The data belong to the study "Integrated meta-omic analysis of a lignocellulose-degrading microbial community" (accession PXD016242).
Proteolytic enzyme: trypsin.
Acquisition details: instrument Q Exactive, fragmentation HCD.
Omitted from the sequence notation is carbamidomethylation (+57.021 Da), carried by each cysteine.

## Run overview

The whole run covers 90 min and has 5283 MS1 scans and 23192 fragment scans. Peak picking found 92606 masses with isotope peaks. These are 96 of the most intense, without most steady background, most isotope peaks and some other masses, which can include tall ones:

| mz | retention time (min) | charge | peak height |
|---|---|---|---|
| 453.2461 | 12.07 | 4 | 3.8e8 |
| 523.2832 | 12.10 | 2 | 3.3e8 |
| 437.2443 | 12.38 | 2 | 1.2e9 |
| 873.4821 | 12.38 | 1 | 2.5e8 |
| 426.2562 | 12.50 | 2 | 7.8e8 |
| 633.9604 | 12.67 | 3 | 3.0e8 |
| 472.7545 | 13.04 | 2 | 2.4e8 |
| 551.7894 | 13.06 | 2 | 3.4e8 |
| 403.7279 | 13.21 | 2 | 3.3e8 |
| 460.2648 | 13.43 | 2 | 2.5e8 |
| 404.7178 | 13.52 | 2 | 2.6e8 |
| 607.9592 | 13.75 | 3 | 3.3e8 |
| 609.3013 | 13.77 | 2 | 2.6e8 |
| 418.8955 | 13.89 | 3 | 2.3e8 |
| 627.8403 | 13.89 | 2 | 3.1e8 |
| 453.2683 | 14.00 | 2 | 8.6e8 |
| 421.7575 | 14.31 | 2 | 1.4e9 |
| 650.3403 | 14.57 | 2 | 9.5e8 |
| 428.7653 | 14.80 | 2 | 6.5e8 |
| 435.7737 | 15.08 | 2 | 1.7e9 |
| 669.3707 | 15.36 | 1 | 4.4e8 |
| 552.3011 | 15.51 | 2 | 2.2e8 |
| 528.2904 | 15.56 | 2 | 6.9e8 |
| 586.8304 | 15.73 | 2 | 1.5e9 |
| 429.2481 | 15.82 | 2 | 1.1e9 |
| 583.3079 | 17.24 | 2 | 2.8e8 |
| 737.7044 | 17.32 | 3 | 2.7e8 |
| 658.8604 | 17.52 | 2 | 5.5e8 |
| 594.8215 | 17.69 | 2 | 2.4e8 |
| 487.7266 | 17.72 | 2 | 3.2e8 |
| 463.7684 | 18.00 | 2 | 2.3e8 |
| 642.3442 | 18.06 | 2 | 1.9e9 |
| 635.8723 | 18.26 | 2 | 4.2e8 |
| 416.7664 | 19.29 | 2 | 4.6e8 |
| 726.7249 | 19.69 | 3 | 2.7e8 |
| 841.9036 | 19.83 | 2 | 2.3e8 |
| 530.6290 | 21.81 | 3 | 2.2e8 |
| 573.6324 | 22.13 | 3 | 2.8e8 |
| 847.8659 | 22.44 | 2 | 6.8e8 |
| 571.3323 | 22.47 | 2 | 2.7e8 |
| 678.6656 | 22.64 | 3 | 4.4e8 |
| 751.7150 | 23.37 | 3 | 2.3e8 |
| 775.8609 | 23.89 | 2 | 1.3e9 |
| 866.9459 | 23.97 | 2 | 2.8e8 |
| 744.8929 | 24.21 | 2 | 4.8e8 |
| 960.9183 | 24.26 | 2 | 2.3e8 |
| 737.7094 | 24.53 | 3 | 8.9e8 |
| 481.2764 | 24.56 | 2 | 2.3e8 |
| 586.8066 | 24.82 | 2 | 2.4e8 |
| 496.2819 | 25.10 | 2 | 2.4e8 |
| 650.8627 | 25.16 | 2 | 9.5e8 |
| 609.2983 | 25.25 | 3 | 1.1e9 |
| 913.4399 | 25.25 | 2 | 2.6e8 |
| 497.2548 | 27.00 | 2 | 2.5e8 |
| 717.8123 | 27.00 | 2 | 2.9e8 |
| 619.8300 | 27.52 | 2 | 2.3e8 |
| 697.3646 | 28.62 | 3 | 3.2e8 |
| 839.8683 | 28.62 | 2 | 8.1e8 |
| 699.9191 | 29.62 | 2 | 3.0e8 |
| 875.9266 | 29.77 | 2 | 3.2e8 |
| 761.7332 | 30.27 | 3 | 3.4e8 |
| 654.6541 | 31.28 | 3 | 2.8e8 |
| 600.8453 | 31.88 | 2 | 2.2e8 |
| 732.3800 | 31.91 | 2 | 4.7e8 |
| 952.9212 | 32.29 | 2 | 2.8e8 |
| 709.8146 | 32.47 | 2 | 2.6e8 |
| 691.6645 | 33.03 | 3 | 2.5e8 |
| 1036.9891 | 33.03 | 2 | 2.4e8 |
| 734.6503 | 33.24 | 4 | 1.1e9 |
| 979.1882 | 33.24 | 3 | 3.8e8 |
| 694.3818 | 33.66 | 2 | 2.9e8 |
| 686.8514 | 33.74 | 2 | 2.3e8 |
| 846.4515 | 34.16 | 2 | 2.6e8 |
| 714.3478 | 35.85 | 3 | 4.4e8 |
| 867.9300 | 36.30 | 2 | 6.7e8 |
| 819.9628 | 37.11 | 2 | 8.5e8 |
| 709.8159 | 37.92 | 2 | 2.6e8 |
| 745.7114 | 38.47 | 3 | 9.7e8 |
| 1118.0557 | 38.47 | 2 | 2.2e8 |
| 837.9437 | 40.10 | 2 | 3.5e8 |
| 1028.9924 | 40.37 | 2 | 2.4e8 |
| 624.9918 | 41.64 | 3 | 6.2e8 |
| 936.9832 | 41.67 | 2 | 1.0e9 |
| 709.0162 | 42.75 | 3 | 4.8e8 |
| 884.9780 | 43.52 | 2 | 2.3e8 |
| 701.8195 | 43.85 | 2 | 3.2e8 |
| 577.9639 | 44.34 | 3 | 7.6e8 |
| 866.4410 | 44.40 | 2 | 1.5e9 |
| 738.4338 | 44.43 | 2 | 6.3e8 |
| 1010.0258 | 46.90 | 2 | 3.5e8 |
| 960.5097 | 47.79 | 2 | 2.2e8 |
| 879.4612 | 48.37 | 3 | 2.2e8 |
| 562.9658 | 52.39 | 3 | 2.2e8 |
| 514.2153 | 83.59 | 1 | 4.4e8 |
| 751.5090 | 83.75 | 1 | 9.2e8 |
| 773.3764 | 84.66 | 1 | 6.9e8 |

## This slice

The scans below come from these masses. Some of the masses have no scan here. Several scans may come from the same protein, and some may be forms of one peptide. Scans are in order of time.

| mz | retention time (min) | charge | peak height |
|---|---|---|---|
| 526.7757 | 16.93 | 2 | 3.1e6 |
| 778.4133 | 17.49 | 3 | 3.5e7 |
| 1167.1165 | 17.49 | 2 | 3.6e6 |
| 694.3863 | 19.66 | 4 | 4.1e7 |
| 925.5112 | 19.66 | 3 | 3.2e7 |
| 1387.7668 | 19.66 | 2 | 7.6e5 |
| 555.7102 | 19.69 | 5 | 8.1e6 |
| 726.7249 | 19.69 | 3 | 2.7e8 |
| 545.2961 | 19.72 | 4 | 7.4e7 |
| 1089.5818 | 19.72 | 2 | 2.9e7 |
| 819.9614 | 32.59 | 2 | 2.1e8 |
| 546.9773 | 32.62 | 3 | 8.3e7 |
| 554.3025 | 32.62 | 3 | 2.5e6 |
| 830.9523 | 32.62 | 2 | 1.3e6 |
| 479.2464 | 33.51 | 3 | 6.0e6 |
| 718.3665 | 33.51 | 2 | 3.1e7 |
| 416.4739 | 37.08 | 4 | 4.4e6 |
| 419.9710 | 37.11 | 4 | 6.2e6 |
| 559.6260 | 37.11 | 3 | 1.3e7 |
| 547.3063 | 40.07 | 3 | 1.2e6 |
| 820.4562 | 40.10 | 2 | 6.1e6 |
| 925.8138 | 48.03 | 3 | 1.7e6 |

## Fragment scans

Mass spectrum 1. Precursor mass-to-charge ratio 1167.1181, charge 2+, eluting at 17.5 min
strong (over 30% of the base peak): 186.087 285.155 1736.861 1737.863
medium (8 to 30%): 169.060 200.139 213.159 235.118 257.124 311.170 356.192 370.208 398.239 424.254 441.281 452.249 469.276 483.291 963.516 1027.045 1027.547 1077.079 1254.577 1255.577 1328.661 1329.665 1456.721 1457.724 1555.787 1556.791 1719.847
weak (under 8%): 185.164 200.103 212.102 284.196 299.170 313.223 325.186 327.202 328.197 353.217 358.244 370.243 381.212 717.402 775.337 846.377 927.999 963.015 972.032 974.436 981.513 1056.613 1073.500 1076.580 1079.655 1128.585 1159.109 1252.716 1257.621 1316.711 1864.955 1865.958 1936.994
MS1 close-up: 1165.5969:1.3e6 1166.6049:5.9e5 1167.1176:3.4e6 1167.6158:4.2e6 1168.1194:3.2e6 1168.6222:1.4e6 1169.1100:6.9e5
Hits:
  GQVLAKPGSIKPHTYFEAQVY (90%)
From: Elongation factor Tu (tuf, A3DJ00, Acetivibrio thermocellus)
Ion assignments: 169.060: b2-17 | 185.164: internal VL-28 | 186.087: b2 | 200.103: internal AQ | 200.139: internal AK | 213.159: internal VL | 235.118: internal PH | 284.196: internal VLA | 285.155: b3 | 299.170: internal AQV | 313.223: internal LAK | 370.208: internal KPGS | 370.243: a4 | 381.212: b4-17 | 398.239: b4 | 441.281: a5 | 452.249: b5-17 | 469.276: b5 | 483.291: internal PGSIK | 775.337: internal PHTYFE | 963.015: b18^2 | 1027.045: b19^2 | 1027.547: b19^2 M+1 | 1076.580: b20^2 | 1079.655: b11 | 1254.577: y10 | 1255.577: y10 M+1 | 1719.847: y15-17 | 1736.861: y15 | 1737.863: y15 M+1 | 1864.955: y16 | 1865.958: y16 M+1

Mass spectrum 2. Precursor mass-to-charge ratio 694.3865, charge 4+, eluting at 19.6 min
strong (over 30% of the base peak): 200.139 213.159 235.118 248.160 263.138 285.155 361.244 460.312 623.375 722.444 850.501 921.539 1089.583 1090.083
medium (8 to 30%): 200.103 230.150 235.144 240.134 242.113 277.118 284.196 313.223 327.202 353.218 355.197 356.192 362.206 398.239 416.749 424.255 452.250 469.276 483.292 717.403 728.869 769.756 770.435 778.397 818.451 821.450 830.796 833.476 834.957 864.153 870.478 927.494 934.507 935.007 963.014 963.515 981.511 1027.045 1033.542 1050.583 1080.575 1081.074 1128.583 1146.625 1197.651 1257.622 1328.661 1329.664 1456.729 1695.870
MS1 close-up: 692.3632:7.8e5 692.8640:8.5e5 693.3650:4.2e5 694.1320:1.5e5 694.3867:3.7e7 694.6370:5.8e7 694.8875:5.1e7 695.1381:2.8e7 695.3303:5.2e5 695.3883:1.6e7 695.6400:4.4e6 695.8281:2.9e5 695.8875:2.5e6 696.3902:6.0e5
Relative to scan 1, the neutral mass is about 441.30 Da heavier. The peaks in common include that scan's b3, b4, b5, b18^2 and b19^2. Moved by the same mass: that scan's y10 to 1695.870 (y14 here).
Hits:
  GQVLAKPGSIKPHTYFEAQVYVLTK (99%)
From: Elongation factor Tu (tuf, A3DJ00, Acetivibrio thermocellus)
Ion assignments: 200.103: internal AQ | 200.139: internal AK | 213.159: internal VL | 230.150: y2-18 | 235.118: internal PH | 235.144: internal VY-28 | 242.113: internal PGS | 248.160: y2 | 263.138: internal VY | 277.118: internal FE | 284.196: internal VLA | 285.155: b3 | 313.223: internal LAK | 355.197: internal PGSI | 361.244: y3 | 362.206: internal VYV | 398.239: b4 | 416.749: y7-18^2 | 452.250: b5-17 | 460.312: y4 | 469.276: b5 | 483.292: internal PGSIK | 623.375: y5 | 722.444: y6 | 821.450: b9-17 | 830.796: y22^3 | 833.476: y7-17 | 850.501: y7 | 921.539: y8 | 927.494: b17^2 | 963.014: b18^2 | 963.515: b18^2 M+1 | 1027.045: b19^2 | 1050.583: y9 | 1080.575: y19-18^2 | 1081.074: y19-17^2 | 1089.583: y19^2 | 1090.083: y19^2 M+1 | 1197.651: y10 | 1695.870: y14

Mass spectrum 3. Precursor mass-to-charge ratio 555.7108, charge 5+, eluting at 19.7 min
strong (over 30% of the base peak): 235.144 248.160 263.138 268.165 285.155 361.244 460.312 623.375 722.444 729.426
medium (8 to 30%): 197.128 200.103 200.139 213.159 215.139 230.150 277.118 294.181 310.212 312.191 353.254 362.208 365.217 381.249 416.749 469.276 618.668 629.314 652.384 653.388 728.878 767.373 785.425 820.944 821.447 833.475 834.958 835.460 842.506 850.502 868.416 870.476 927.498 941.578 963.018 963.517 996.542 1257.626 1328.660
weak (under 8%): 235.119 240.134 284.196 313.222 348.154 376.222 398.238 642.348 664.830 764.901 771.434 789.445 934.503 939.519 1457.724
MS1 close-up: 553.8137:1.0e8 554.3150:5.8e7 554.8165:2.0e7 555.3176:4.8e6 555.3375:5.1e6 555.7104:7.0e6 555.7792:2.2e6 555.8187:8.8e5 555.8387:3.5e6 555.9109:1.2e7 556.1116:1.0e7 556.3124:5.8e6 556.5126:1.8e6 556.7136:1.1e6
The same neutral mass as scan 2, in a different charge state and at about the same time. Recurring here: that scan's b17^2, b18^2, y2, y3, y4, y5, y6 and y7.
Hits:
  GQVLAKPGSIKPHTYFEAQVYVLTK (99%)
From: Elongation factor Tu (tuf, A3DJ00, Acetivibrio thermocellus)
Ion assignments: 197.128: internal LT-18 | 200.103: internal AQ | 200.139: internal AK | 213.159: internal VL | 215.139: internal LT | 230.150: y2-18 | 235.119: internal PH | 235.144: internal VY-28 | 248.160: y2 | 263.138: internal VY | 277.118: internal FE | 284.196: internal VLA | 285.155: b3 | 312.191: y5^2 | 313.222: internal LAK | 348.154: internal FEA | 361.244: y3 | 362.208: internal VYV | 376.222: b8^2 | 398.238: b4 | 416.749: y7-18^2 | 460.312: y4 | 469.276: b5 | 618.668: b17^3 | 623.375: y5 | 642.348: b18^3 | 722.444: y6 | 789.445: b15^2 | 821.447: b9-17 | 833.475: y7-17 | 850.502: y7 | 927.498: b17^2 | 963.018: b18^2 | 963.517: b18^2 M+1

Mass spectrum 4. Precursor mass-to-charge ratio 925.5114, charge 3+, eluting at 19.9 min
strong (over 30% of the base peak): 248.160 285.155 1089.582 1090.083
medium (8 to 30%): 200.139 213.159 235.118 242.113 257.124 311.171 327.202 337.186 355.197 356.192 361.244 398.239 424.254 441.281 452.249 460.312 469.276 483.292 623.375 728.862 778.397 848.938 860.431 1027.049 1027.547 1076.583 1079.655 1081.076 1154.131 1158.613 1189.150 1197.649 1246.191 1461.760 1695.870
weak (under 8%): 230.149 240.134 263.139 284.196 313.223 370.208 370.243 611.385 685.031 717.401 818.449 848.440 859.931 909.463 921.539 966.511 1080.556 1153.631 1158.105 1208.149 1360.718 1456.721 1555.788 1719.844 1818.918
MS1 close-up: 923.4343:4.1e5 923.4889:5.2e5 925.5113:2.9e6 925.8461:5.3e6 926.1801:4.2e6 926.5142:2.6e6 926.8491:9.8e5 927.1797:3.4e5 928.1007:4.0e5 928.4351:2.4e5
The same neutral mass as scan 2, at another charge and at about the same time. The peaks in common include scan 2's y2, y3, y4, y5, y8, y10, y14 and y19^2.
Hits:
  GQVLAKPGSIKPHTYFEAQVYVLTK (99%)
From: Elongation factor Tu (tuf, A3DJ00, Acetivibrio thermocellus)
Ion assignments: 200.139: internal AK | 213.159: internal VL | 230.149: y2-18 | 235.118: internal PH | 242.113: internal PGS | 248.160: y2 | 263.139: internal VY | 284.196: internal VLA | 285.155: b3 | 313.223: internal LAK | 355.197: internal PGSI | 361.244: y3 | 370.208: internal KPGS | 370.243: a4 | 398.239: b4 | 441.281: a5 | 452.249: b5-17 | 460.312: y4 | 469.276: b5 | 483.292: internal PGSIK | 623.375: y5 | 848.440: y14^2 | 848.938: y14^2 M+1 | 921.539: y8 | 1027.049: b19^2 | 1027.547: b19^2 M+1 | 1076.583: b20^2 | 1079.655: b11 | 1081.076: y19-17^2 | 1089.582: y19^2 | 1090.083: y19^2 M+1 | 1153.631: y20^2 | 1154.131: y20^2 M+1 | 1158.105: b21^2 | 1158.613: b21^2 M+1 | 1189.150: y21^2 | 1197.649: y10 | 1360.718: y11 | 1461.760: y12 | 1695.870: y14

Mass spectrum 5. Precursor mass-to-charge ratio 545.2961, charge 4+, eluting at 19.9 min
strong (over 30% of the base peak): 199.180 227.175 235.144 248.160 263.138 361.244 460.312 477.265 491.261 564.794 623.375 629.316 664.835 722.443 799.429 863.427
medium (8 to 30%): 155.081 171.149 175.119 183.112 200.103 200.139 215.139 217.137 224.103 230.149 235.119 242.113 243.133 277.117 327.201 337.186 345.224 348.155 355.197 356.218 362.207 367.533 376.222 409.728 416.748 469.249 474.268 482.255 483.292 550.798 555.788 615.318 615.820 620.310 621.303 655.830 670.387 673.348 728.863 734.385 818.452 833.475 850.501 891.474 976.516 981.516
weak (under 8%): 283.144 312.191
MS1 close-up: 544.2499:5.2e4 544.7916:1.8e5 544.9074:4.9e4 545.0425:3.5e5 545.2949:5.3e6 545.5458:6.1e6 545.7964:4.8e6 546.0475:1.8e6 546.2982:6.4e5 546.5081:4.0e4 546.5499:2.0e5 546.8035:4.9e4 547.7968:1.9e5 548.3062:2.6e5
Against scan 4, this peptide measures about 596.36 Da lighter. The peaks in common include that scan's y2, y3, y4 and y5. Shifted by that mass, divided by the ion's charge: scan 4's b11 to 483.292 (b5 here), b19^2 to 728.863 (b13^2 here).
Hits:
  PGSIKPHTYFEAQVYVLTK (99%)
From: Elongation factor Tu (tuf, A3DJ00, Acetivibrio thermocellus)
Ion assignments: 155.081: b2 | 200.103: internal AQ | 215.139: internal LT | 224.103: b3-18 | 230.149: y2-18 | 235.119: internal PH | 235.144: internal VY-28 | 242.113: b3 | 248.160: y2 | 263.138: internal VY | 277.117: internal FE | 312.191: y5^2 | 327.201: a4 | 337.186: b4-18 | 348.155: internal FEA | 355.197: b4 | 361.244: y3 | 362.207: internal VYV | 376.222: internal YVL | 409.728: b8^2 | 416.748: y7-18^2 | 460.312: y4 | 482.255: b9-18^2 | 483.292: b5 | 491.261: b9^2 | 555.788: b10-18^2 | 564.794: b10^2 | 620.310: b11-18^2 | 623.375: y5 | 629.316: b11^2 | 655.830: b12-18^2 | 664.835: b12^2 | 722.443: y6 | 728.863: b13^2 | 818.452: b8 | 833.475: y7-17 | 850.501: y7 | 981.516: b9

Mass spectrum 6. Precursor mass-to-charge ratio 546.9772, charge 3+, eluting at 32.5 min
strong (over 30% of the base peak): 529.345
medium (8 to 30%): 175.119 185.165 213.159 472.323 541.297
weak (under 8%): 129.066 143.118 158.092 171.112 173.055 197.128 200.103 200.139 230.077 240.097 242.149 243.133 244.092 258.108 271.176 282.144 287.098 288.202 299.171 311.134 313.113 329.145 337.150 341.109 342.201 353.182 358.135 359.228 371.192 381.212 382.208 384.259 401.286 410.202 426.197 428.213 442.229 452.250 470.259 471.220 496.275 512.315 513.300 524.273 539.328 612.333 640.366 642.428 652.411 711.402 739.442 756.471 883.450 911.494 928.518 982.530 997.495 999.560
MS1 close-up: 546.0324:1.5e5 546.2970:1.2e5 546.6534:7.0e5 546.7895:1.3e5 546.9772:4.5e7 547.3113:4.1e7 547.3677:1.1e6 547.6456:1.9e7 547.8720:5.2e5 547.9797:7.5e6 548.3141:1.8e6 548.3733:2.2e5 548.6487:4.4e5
Hits:
  LLDQAVAGDNIGALLR (99%)
From: Elongation factor Tu (tuf, A3DJ00, Acetivibrio thermocellus)
Ion assignments: 129.066: internal AG | 143.118: internal AV-28 | 158.092: y1-17 | 171.112: internal AV | 173.055: internal GD | 175.119: y1 | 200.103: internal QA | 230.077: internal DN | 242.149: internal AVA | 244.092: internal DQ | 271.176: y2-17 | 287.098: internal GDN | 288.202: y2 | 299.171: internal QAV | 342.201: b3 | 358.135: internal AGDN | 384.259: y3-17 | 401.286: y3 | 428.213: internal LDQA | 452.250: b4-18 | 470.259: b4 | 472.323: y4 | 512.315: y5-17 | 513.300: a5 | 524.273: b5-17 | 529.345: y5 | 541.297: b5 | 640.366: b6 | 642.428: y6 | 711.402: b7 | 739.442: y7-17 | 756.471: y7 | 883.450: b9 | 911.494: y9-17 | 928.518: y9 | 982.530: y10-17 | 997.495: b10 | 999.560: y10

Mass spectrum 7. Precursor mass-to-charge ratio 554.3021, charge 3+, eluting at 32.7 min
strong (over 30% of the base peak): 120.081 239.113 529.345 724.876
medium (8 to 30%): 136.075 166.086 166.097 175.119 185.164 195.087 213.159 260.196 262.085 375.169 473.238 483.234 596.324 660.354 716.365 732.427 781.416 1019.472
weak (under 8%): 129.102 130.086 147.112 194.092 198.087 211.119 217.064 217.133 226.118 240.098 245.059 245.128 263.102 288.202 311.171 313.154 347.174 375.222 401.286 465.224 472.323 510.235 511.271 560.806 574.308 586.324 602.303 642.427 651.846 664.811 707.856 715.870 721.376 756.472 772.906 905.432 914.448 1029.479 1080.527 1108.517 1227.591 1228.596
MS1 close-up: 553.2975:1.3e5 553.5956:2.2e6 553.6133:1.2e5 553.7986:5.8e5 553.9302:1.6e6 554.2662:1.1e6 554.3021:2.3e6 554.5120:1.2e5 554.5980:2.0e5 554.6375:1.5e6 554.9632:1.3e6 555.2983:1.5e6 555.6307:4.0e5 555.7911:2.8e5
Against scan 6, the neutral mass is about 21.97 Da heavier. Recurring here: that scan's y1, y2, y3, y4, y5, y6 and y7. Moved by the same mass: that scan's b9 to 905.432, b10 to 1019.472.
Hits:
  LLDQAVAGDNIGALLR and a sodium ion in place of a proton (+21.982 Da), position not fixed by the fragments (90%)
From: Elongation factor Tu (tuf, A3DJ00, Acetivibrio thermocellus)
Ion assignments: 175.119: y1 | 288.202: y2 | 401.286: y3 | 472.323: y4 | 511.271: y10^2 | 529.345: y5 | 560.806: y11^2 | 596.324: y12^2 | 642.427: y6 | 651.846: y13-17^2 | 660.354: y13^2 | 756.472: y7 | 905.432: b9 | 1019.472: b10

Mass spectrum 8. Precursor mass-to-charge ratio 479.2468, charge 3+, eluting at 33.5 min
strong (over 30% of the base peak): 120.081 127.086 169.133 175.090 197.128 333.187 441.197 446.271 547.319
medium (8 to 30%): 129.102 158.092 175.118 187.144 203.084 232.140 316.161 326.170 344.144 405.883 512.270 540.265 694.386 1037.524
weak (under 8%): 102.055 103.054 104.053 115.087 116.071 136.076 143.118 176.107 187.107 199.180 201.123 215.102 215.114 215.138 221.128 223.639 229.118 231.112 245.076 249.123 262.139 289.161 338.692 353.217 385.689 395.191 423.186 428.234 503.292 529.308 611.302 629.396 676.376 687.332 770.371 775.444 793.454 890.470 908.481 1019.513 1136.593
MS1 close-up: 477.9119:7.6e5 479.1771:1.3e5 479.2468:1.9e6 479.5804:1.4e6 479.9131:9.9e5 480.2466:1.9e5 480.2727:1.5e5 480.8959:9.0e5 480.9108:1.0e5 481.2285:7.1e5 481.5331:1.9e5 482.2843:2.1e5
Hits:
  AMPVEDVFTITGR (99%)
From: Elongation factor Tu (tuf, A3DJ00, Acetivibrio thermocellus)
Ion assignments: 102.055: imm E | 104.053: imm M | 120.081: imm F | 158.092: y1-17 | 169.133: internal PV-28 | 175.090: a2 | 175.118: y1 | 187.107: internal DV-28 | 187.144: internal TI-28 | 197.128: internal PV | 201.123: internal VE-28 | 203.084: b2 | 215.102: internal DV | 215.114: y2-17 | 215.138: internal TI | 221.128: internal FT-28 | 223.639: y4^2 | 229.118: internal VE | 231.112: internal FT-18 | 232.140: y2 | 245.076: internal ED | 249.123: internal FT | 316.161: y3-17 | 326.170: internal PVE | 333.187: y3 | 338.692: y6-18^2 | 344.144: internal VED | 441.197: internal PVED | 446.271: y4 | 529.308: y5-18 | 540.265: internal PVEDV | 547.319: y5 | 676.376: y6-18 | 687.332: internal PVEDVF | 694.386: y6 | 775.444: y7-18 | 793.454: y7 | 890.470: y8-18 | 908.481: y8 | 1019.513: y9-18 | 1037.524: y9 | 1136.593: y10

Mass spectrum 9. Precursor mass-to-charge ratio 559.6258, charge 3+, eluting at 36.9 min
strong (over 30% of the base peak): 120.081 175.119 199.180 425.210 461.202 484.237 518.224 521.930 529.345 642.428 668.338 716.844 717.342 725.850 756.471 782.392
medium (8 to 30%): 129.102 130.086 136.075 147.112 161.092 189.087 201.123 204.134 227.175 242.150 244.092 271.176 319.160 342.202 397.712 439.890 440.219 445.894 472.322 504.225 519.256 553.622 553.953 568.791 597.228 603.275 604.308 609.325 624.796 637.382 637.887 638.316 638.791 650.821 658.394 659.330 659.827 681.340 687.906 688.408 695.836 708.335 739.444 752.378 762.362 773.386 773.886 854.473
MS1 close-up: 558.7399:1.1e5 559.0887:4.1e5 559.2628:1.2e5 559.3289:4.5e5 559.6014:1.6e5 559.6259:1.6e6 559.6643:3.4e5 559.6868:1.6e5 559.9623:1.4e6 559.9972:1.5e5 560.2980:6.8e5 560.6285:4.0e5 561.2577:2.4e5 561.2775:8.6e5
Compared with scan 6, the neutral mass is about 37.95 Da heavier. Recurring here: that scan's b3, y1, y4, y5, y6 and y7.
Hits:
  LLDQAVAGDNIGALLR + a calcium ion in place of two protons (+37.947 Da) (site open) (90%)
From: Elongation factor Tu (tuf, A3DJ00, Acetivibrio thermocellus)
Ion assignments: 175.119: y1 | 199.180: a2 | 227.175: b2 | 242.150: internal AVA | 244.092: internal DQ | 271.176: y2-17 | 342.202: b3 | 445.894: y13^3 | 472.322: y4 | 484.237: y14^3 | 519.256: y10^2 | 521.930: y15^3 | 529.345: y5 | 553.622: precursor-18^3 | 553.953: precursor-17^3 | 568.791: y11^2 | 604.308: y12^2 | 642.428: y6 | 659.330: y13-18^2 | 659.827: y13-17^2 | 668.338: y13^2 | 716.844: y14-18^2 | 717.342: y14-17^2 | 725.850: y14^2 | 739.444: y7-17 | 756.471: y7 | 773.386: y15-18^2 | 773.886: y15-17^2 | 782.392: y15^2

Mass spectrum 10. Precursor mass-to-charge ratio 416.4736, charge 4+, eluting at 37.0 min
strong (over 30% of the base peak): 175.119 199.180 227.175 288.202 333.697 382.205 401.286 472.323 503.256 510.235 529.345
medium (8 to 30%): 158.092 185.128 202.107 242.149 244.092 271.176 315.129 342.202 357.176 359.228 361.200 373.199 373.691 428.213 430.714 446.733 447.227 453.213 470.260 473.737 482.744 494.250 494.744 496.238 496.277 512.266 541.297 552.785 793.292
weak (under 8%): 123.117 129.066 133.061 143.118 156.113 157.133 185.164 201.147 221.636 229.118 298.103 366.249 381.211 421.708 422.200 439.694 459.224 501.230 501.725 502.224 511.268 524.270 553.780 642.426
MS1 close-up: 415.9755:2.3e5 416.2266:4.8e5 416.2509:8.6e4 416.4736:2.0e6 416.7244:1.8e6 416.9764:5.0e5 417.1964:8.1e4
Compared with scan 6, the neutral mass is about 23.96 Da heavier. Recurring here: that scan's b4, b5, y1, y2, y3, y4, y5 and y6.
Hits:
  LLDQAVAGDNIGALLR, carrying an aluminium ion in place of three protons (+23.958 Da) at an undetermined site (90%)
From: Elongation factor Tu (tuf, A3DJ00, Acetivibrio thermocellus)
Ion assignments: 129.066: internal AG | 157.133: internal AL-28 | 158.092: y1-17 | 175.119: y1 | 185.128: internal AL | 199.180: a2 | 201.147: y3^2 | 227.175: b2 | 229.118: internal LD | 242.149: internal AVA | 244.092: internal DQ | 271.176: y2-17 | 288.202: y2 | 315.129: internal DQA | 342.202: b3 | 357.176: internal LDQ | 401.286: y3 | 428.213: internal LDQA | 470.260: b4 | 472.323: y4 | 503.256: y10-18^2 | 512.266: y10^2 | 524.270: b5-17 | 529.345: y5 | 541.297: b5 | 552.785: y11-18^2 | 642.426: y6

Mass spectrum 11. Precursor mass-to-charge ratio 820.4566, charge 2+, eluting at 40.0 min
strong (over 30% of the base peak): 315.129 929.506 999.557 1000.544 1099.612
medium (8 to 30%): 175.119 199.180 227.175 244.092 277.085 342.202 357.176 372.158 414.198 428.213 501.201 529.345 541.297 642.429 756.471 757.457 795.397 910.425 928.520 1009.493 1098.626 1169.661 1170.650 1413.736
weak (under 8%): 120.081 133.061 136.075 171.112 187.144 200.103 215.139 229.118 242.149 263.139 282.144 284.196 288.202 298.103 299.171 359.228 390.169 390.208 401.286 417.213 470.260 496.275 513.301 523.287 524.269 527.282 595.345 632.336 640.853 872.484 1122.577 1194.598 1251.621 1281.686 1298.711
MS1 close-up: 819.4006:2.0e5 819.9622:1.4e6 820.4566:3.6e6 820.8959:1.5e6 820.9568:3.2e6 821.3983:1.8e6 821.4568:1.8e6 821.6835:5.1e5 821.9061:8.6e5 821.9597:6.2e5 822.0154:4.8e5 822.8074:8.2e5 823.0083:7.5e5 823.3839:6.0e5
Relative to scan 6, this peptide measures about 0.99 Da heavier. Shared peaks include that scan's b3, b4, b5, y1, y2, y3, y5 and y6. Moved by the same mass: that scan's y7 to 757.457, y9 to 929.506, y10 to 1000.544.
Hits:
  LLDQAVAGDN(deam)IGALLR (98%)
From: Elongation factor Tu (tuf, A3DJ00, Acetivibrio thermocellus)
Ion assignments: 171.112: internal AV | 175.119: y1 | 199.180: a2 | 200.103: internal QA | 227.175: b2 | 229.118: internal LD | 242.149: internal AVA | 244.092: internal DQ | 288.202: y2 | 299.171: internal QAV | 315.129: internal DQA | 342.202: b3 | 357.176: internal LDQ | 401.286: y3 | 414.198: internal DQAV | 428.213: internal LDQA | 470.260: b4 | 513.301: a5 | 523.287: b5-18 | 524.269: b5-17 | 529.345: y5 | 541.297: b5 | 640.853: y13-18^2 | 642.429: y6 | 757.457: y7 | 872.484: y8 | 929.506: y9 | 1000.544: y10 | 1099.612: y11 | 1170.650: y12 | 1281.686: y13-17 | 1298.711: y13 | 1413.736: y14

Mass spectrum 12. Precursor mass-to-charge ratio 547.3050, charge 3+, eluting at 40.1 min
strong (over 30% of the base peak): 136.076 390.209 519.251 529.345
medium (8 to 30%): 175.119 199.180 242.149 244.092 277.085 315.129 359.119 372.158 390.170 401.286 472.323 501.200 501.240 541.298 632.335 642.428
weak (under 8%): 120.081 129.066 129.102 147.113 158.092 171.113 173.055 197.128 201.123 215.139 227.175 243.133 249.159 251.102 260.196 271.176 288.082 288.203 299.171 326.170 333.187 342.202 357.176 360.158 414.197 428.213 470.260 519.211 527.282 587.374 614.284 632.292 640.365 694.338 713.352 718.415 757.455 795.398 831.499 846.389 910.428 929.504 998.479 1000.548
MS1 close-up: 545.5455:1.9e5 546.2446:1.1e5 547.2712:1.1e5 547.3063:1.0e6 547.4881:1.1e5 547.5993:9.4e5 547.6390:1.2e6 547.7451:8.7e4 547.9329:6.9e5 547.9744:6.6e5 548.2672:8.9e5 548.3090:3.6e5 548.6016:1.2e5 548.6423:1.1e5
The same neutral mass as scan 11, in a different charge state and at about the same time. Recurring here: that scan's y1, y2, y3, y5, y6, y7, y9 and y10.
Hits:
  LLDQAVAGDN(deam)IGALLR (99%)
From: Elongation factor Tu (tuf, A3DJ00, Acetivibrio thermocellus)
Ion assignments: 158.092: y1-17 | 175.119: y1 | 199.180: a2 | 227.175: b2 | 242.149: internal AVA | 244.092: internal AGD | 271.176: y2-17 | 288.082: internal GDN(deam) | 288.203: y2 | 299.171: internal QAV | 315.129: internal DQA | 342.202: b3 | 357.176: internal LDQ | 359.119: internal AGDN(deam) | 401.286: y3 | 414.197: internal DQAV | 428.213: internal LDQA | 470.260: b4 | 472.323: y4 | 529.345: y5 | 541.298: b5 | 640.365: b6 | 642.428: y6 | 757.455: y7 | 929.504: y9 | 998.479: b10 | 1000.548: y10

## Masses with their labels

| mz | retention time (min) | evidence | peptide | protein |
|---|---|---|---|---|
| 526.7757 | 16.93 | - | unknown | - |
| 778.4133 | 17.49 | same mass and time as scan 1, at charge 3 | GQVLAKPGSIKPHTYFEAQVY | tuf |
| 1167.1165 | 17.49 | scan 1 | GQVLAKPGSIKPHTYFEAQVY | tuf |
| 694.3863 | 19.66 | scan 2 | GQVLAKPGSIKPHTYFEAQVYVLTK | tuf |
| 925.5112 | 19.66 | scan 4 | GQVLAKPGSIKPHTYFEAQVYVLTK | tuf |
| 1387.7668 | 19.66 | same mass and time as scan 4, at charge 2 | GQVLAKPGSIKPHTYFEAQVYVLTK | tuf |
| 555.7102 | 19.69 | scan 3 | GQVLAKPGSIKPHTYFEAQVYVLTK | tuf |
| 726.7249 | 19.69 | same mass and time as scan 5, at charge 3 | PGSIKPHTYFEAQVYVLTK | tuf |
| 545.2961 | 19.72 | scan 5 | PGSIKPHTYFEAQVYVLTK | tuf |
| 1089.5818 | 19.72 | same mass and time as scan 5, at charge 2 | PGSIKPHTYFEAQVYVLTK | tuf |
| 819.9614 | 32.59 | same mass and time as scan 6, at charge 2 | LLDQAVAGDNIGALLR | tuf |
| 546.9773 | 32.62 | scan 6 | LLDQAVAGDNIGALLR | tuf |
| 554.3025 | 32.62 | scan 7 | LLDQAVAGDNIGALLR plus a sodium ion in place of a proton (+21.982 Da), site not determined | tuf |
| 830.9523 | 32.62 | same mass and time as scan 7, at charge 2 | LLDQAVAGDNIGALLR with a sodium ion in place of a proton (+21.982 Da) (unlocalised) | tuf |
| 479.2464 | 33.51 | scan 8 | AMPVEDVFTITGR | tuf |
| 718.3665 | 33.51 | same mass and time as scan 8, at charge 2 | AMPVEDVFTITGR | tuf |
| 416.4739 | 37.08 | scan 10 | LLDQAVAGDNIGALLR + an aluminium ion in place of three protons (+23.958 Da) (site open) | tuf |
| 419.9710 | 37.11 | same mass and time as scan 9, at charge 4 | LLDQAVAGDNIGALLR plus a calcium ion in place of two protons (+37.947 Da), site not determined | tuf |
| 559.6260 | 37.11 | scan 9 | LLDQAVAGDNIGALLR, carrying a calcium ion in place of two protons (+37.947 Da) at an undetermined site | tuf |
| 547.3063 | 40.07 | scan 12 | LLDQAVAGDN(deam)IGALLR | tuf |
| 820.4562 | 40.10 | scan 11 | LLDQAVAGDN(deam)IGALLR | tuf |
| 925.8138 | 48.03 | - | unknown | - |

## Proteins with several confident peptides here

- Scans 1, 2, 3, 4, 5, 6, 7, 8, 9, 10, 11 and 12: 5 peptides of Elongation factor Tu (tuf, A3DJ00, Acetivibrio thermocellus). These scans cover residues 217-229, 271-286 and 296-320 of its 400 residues.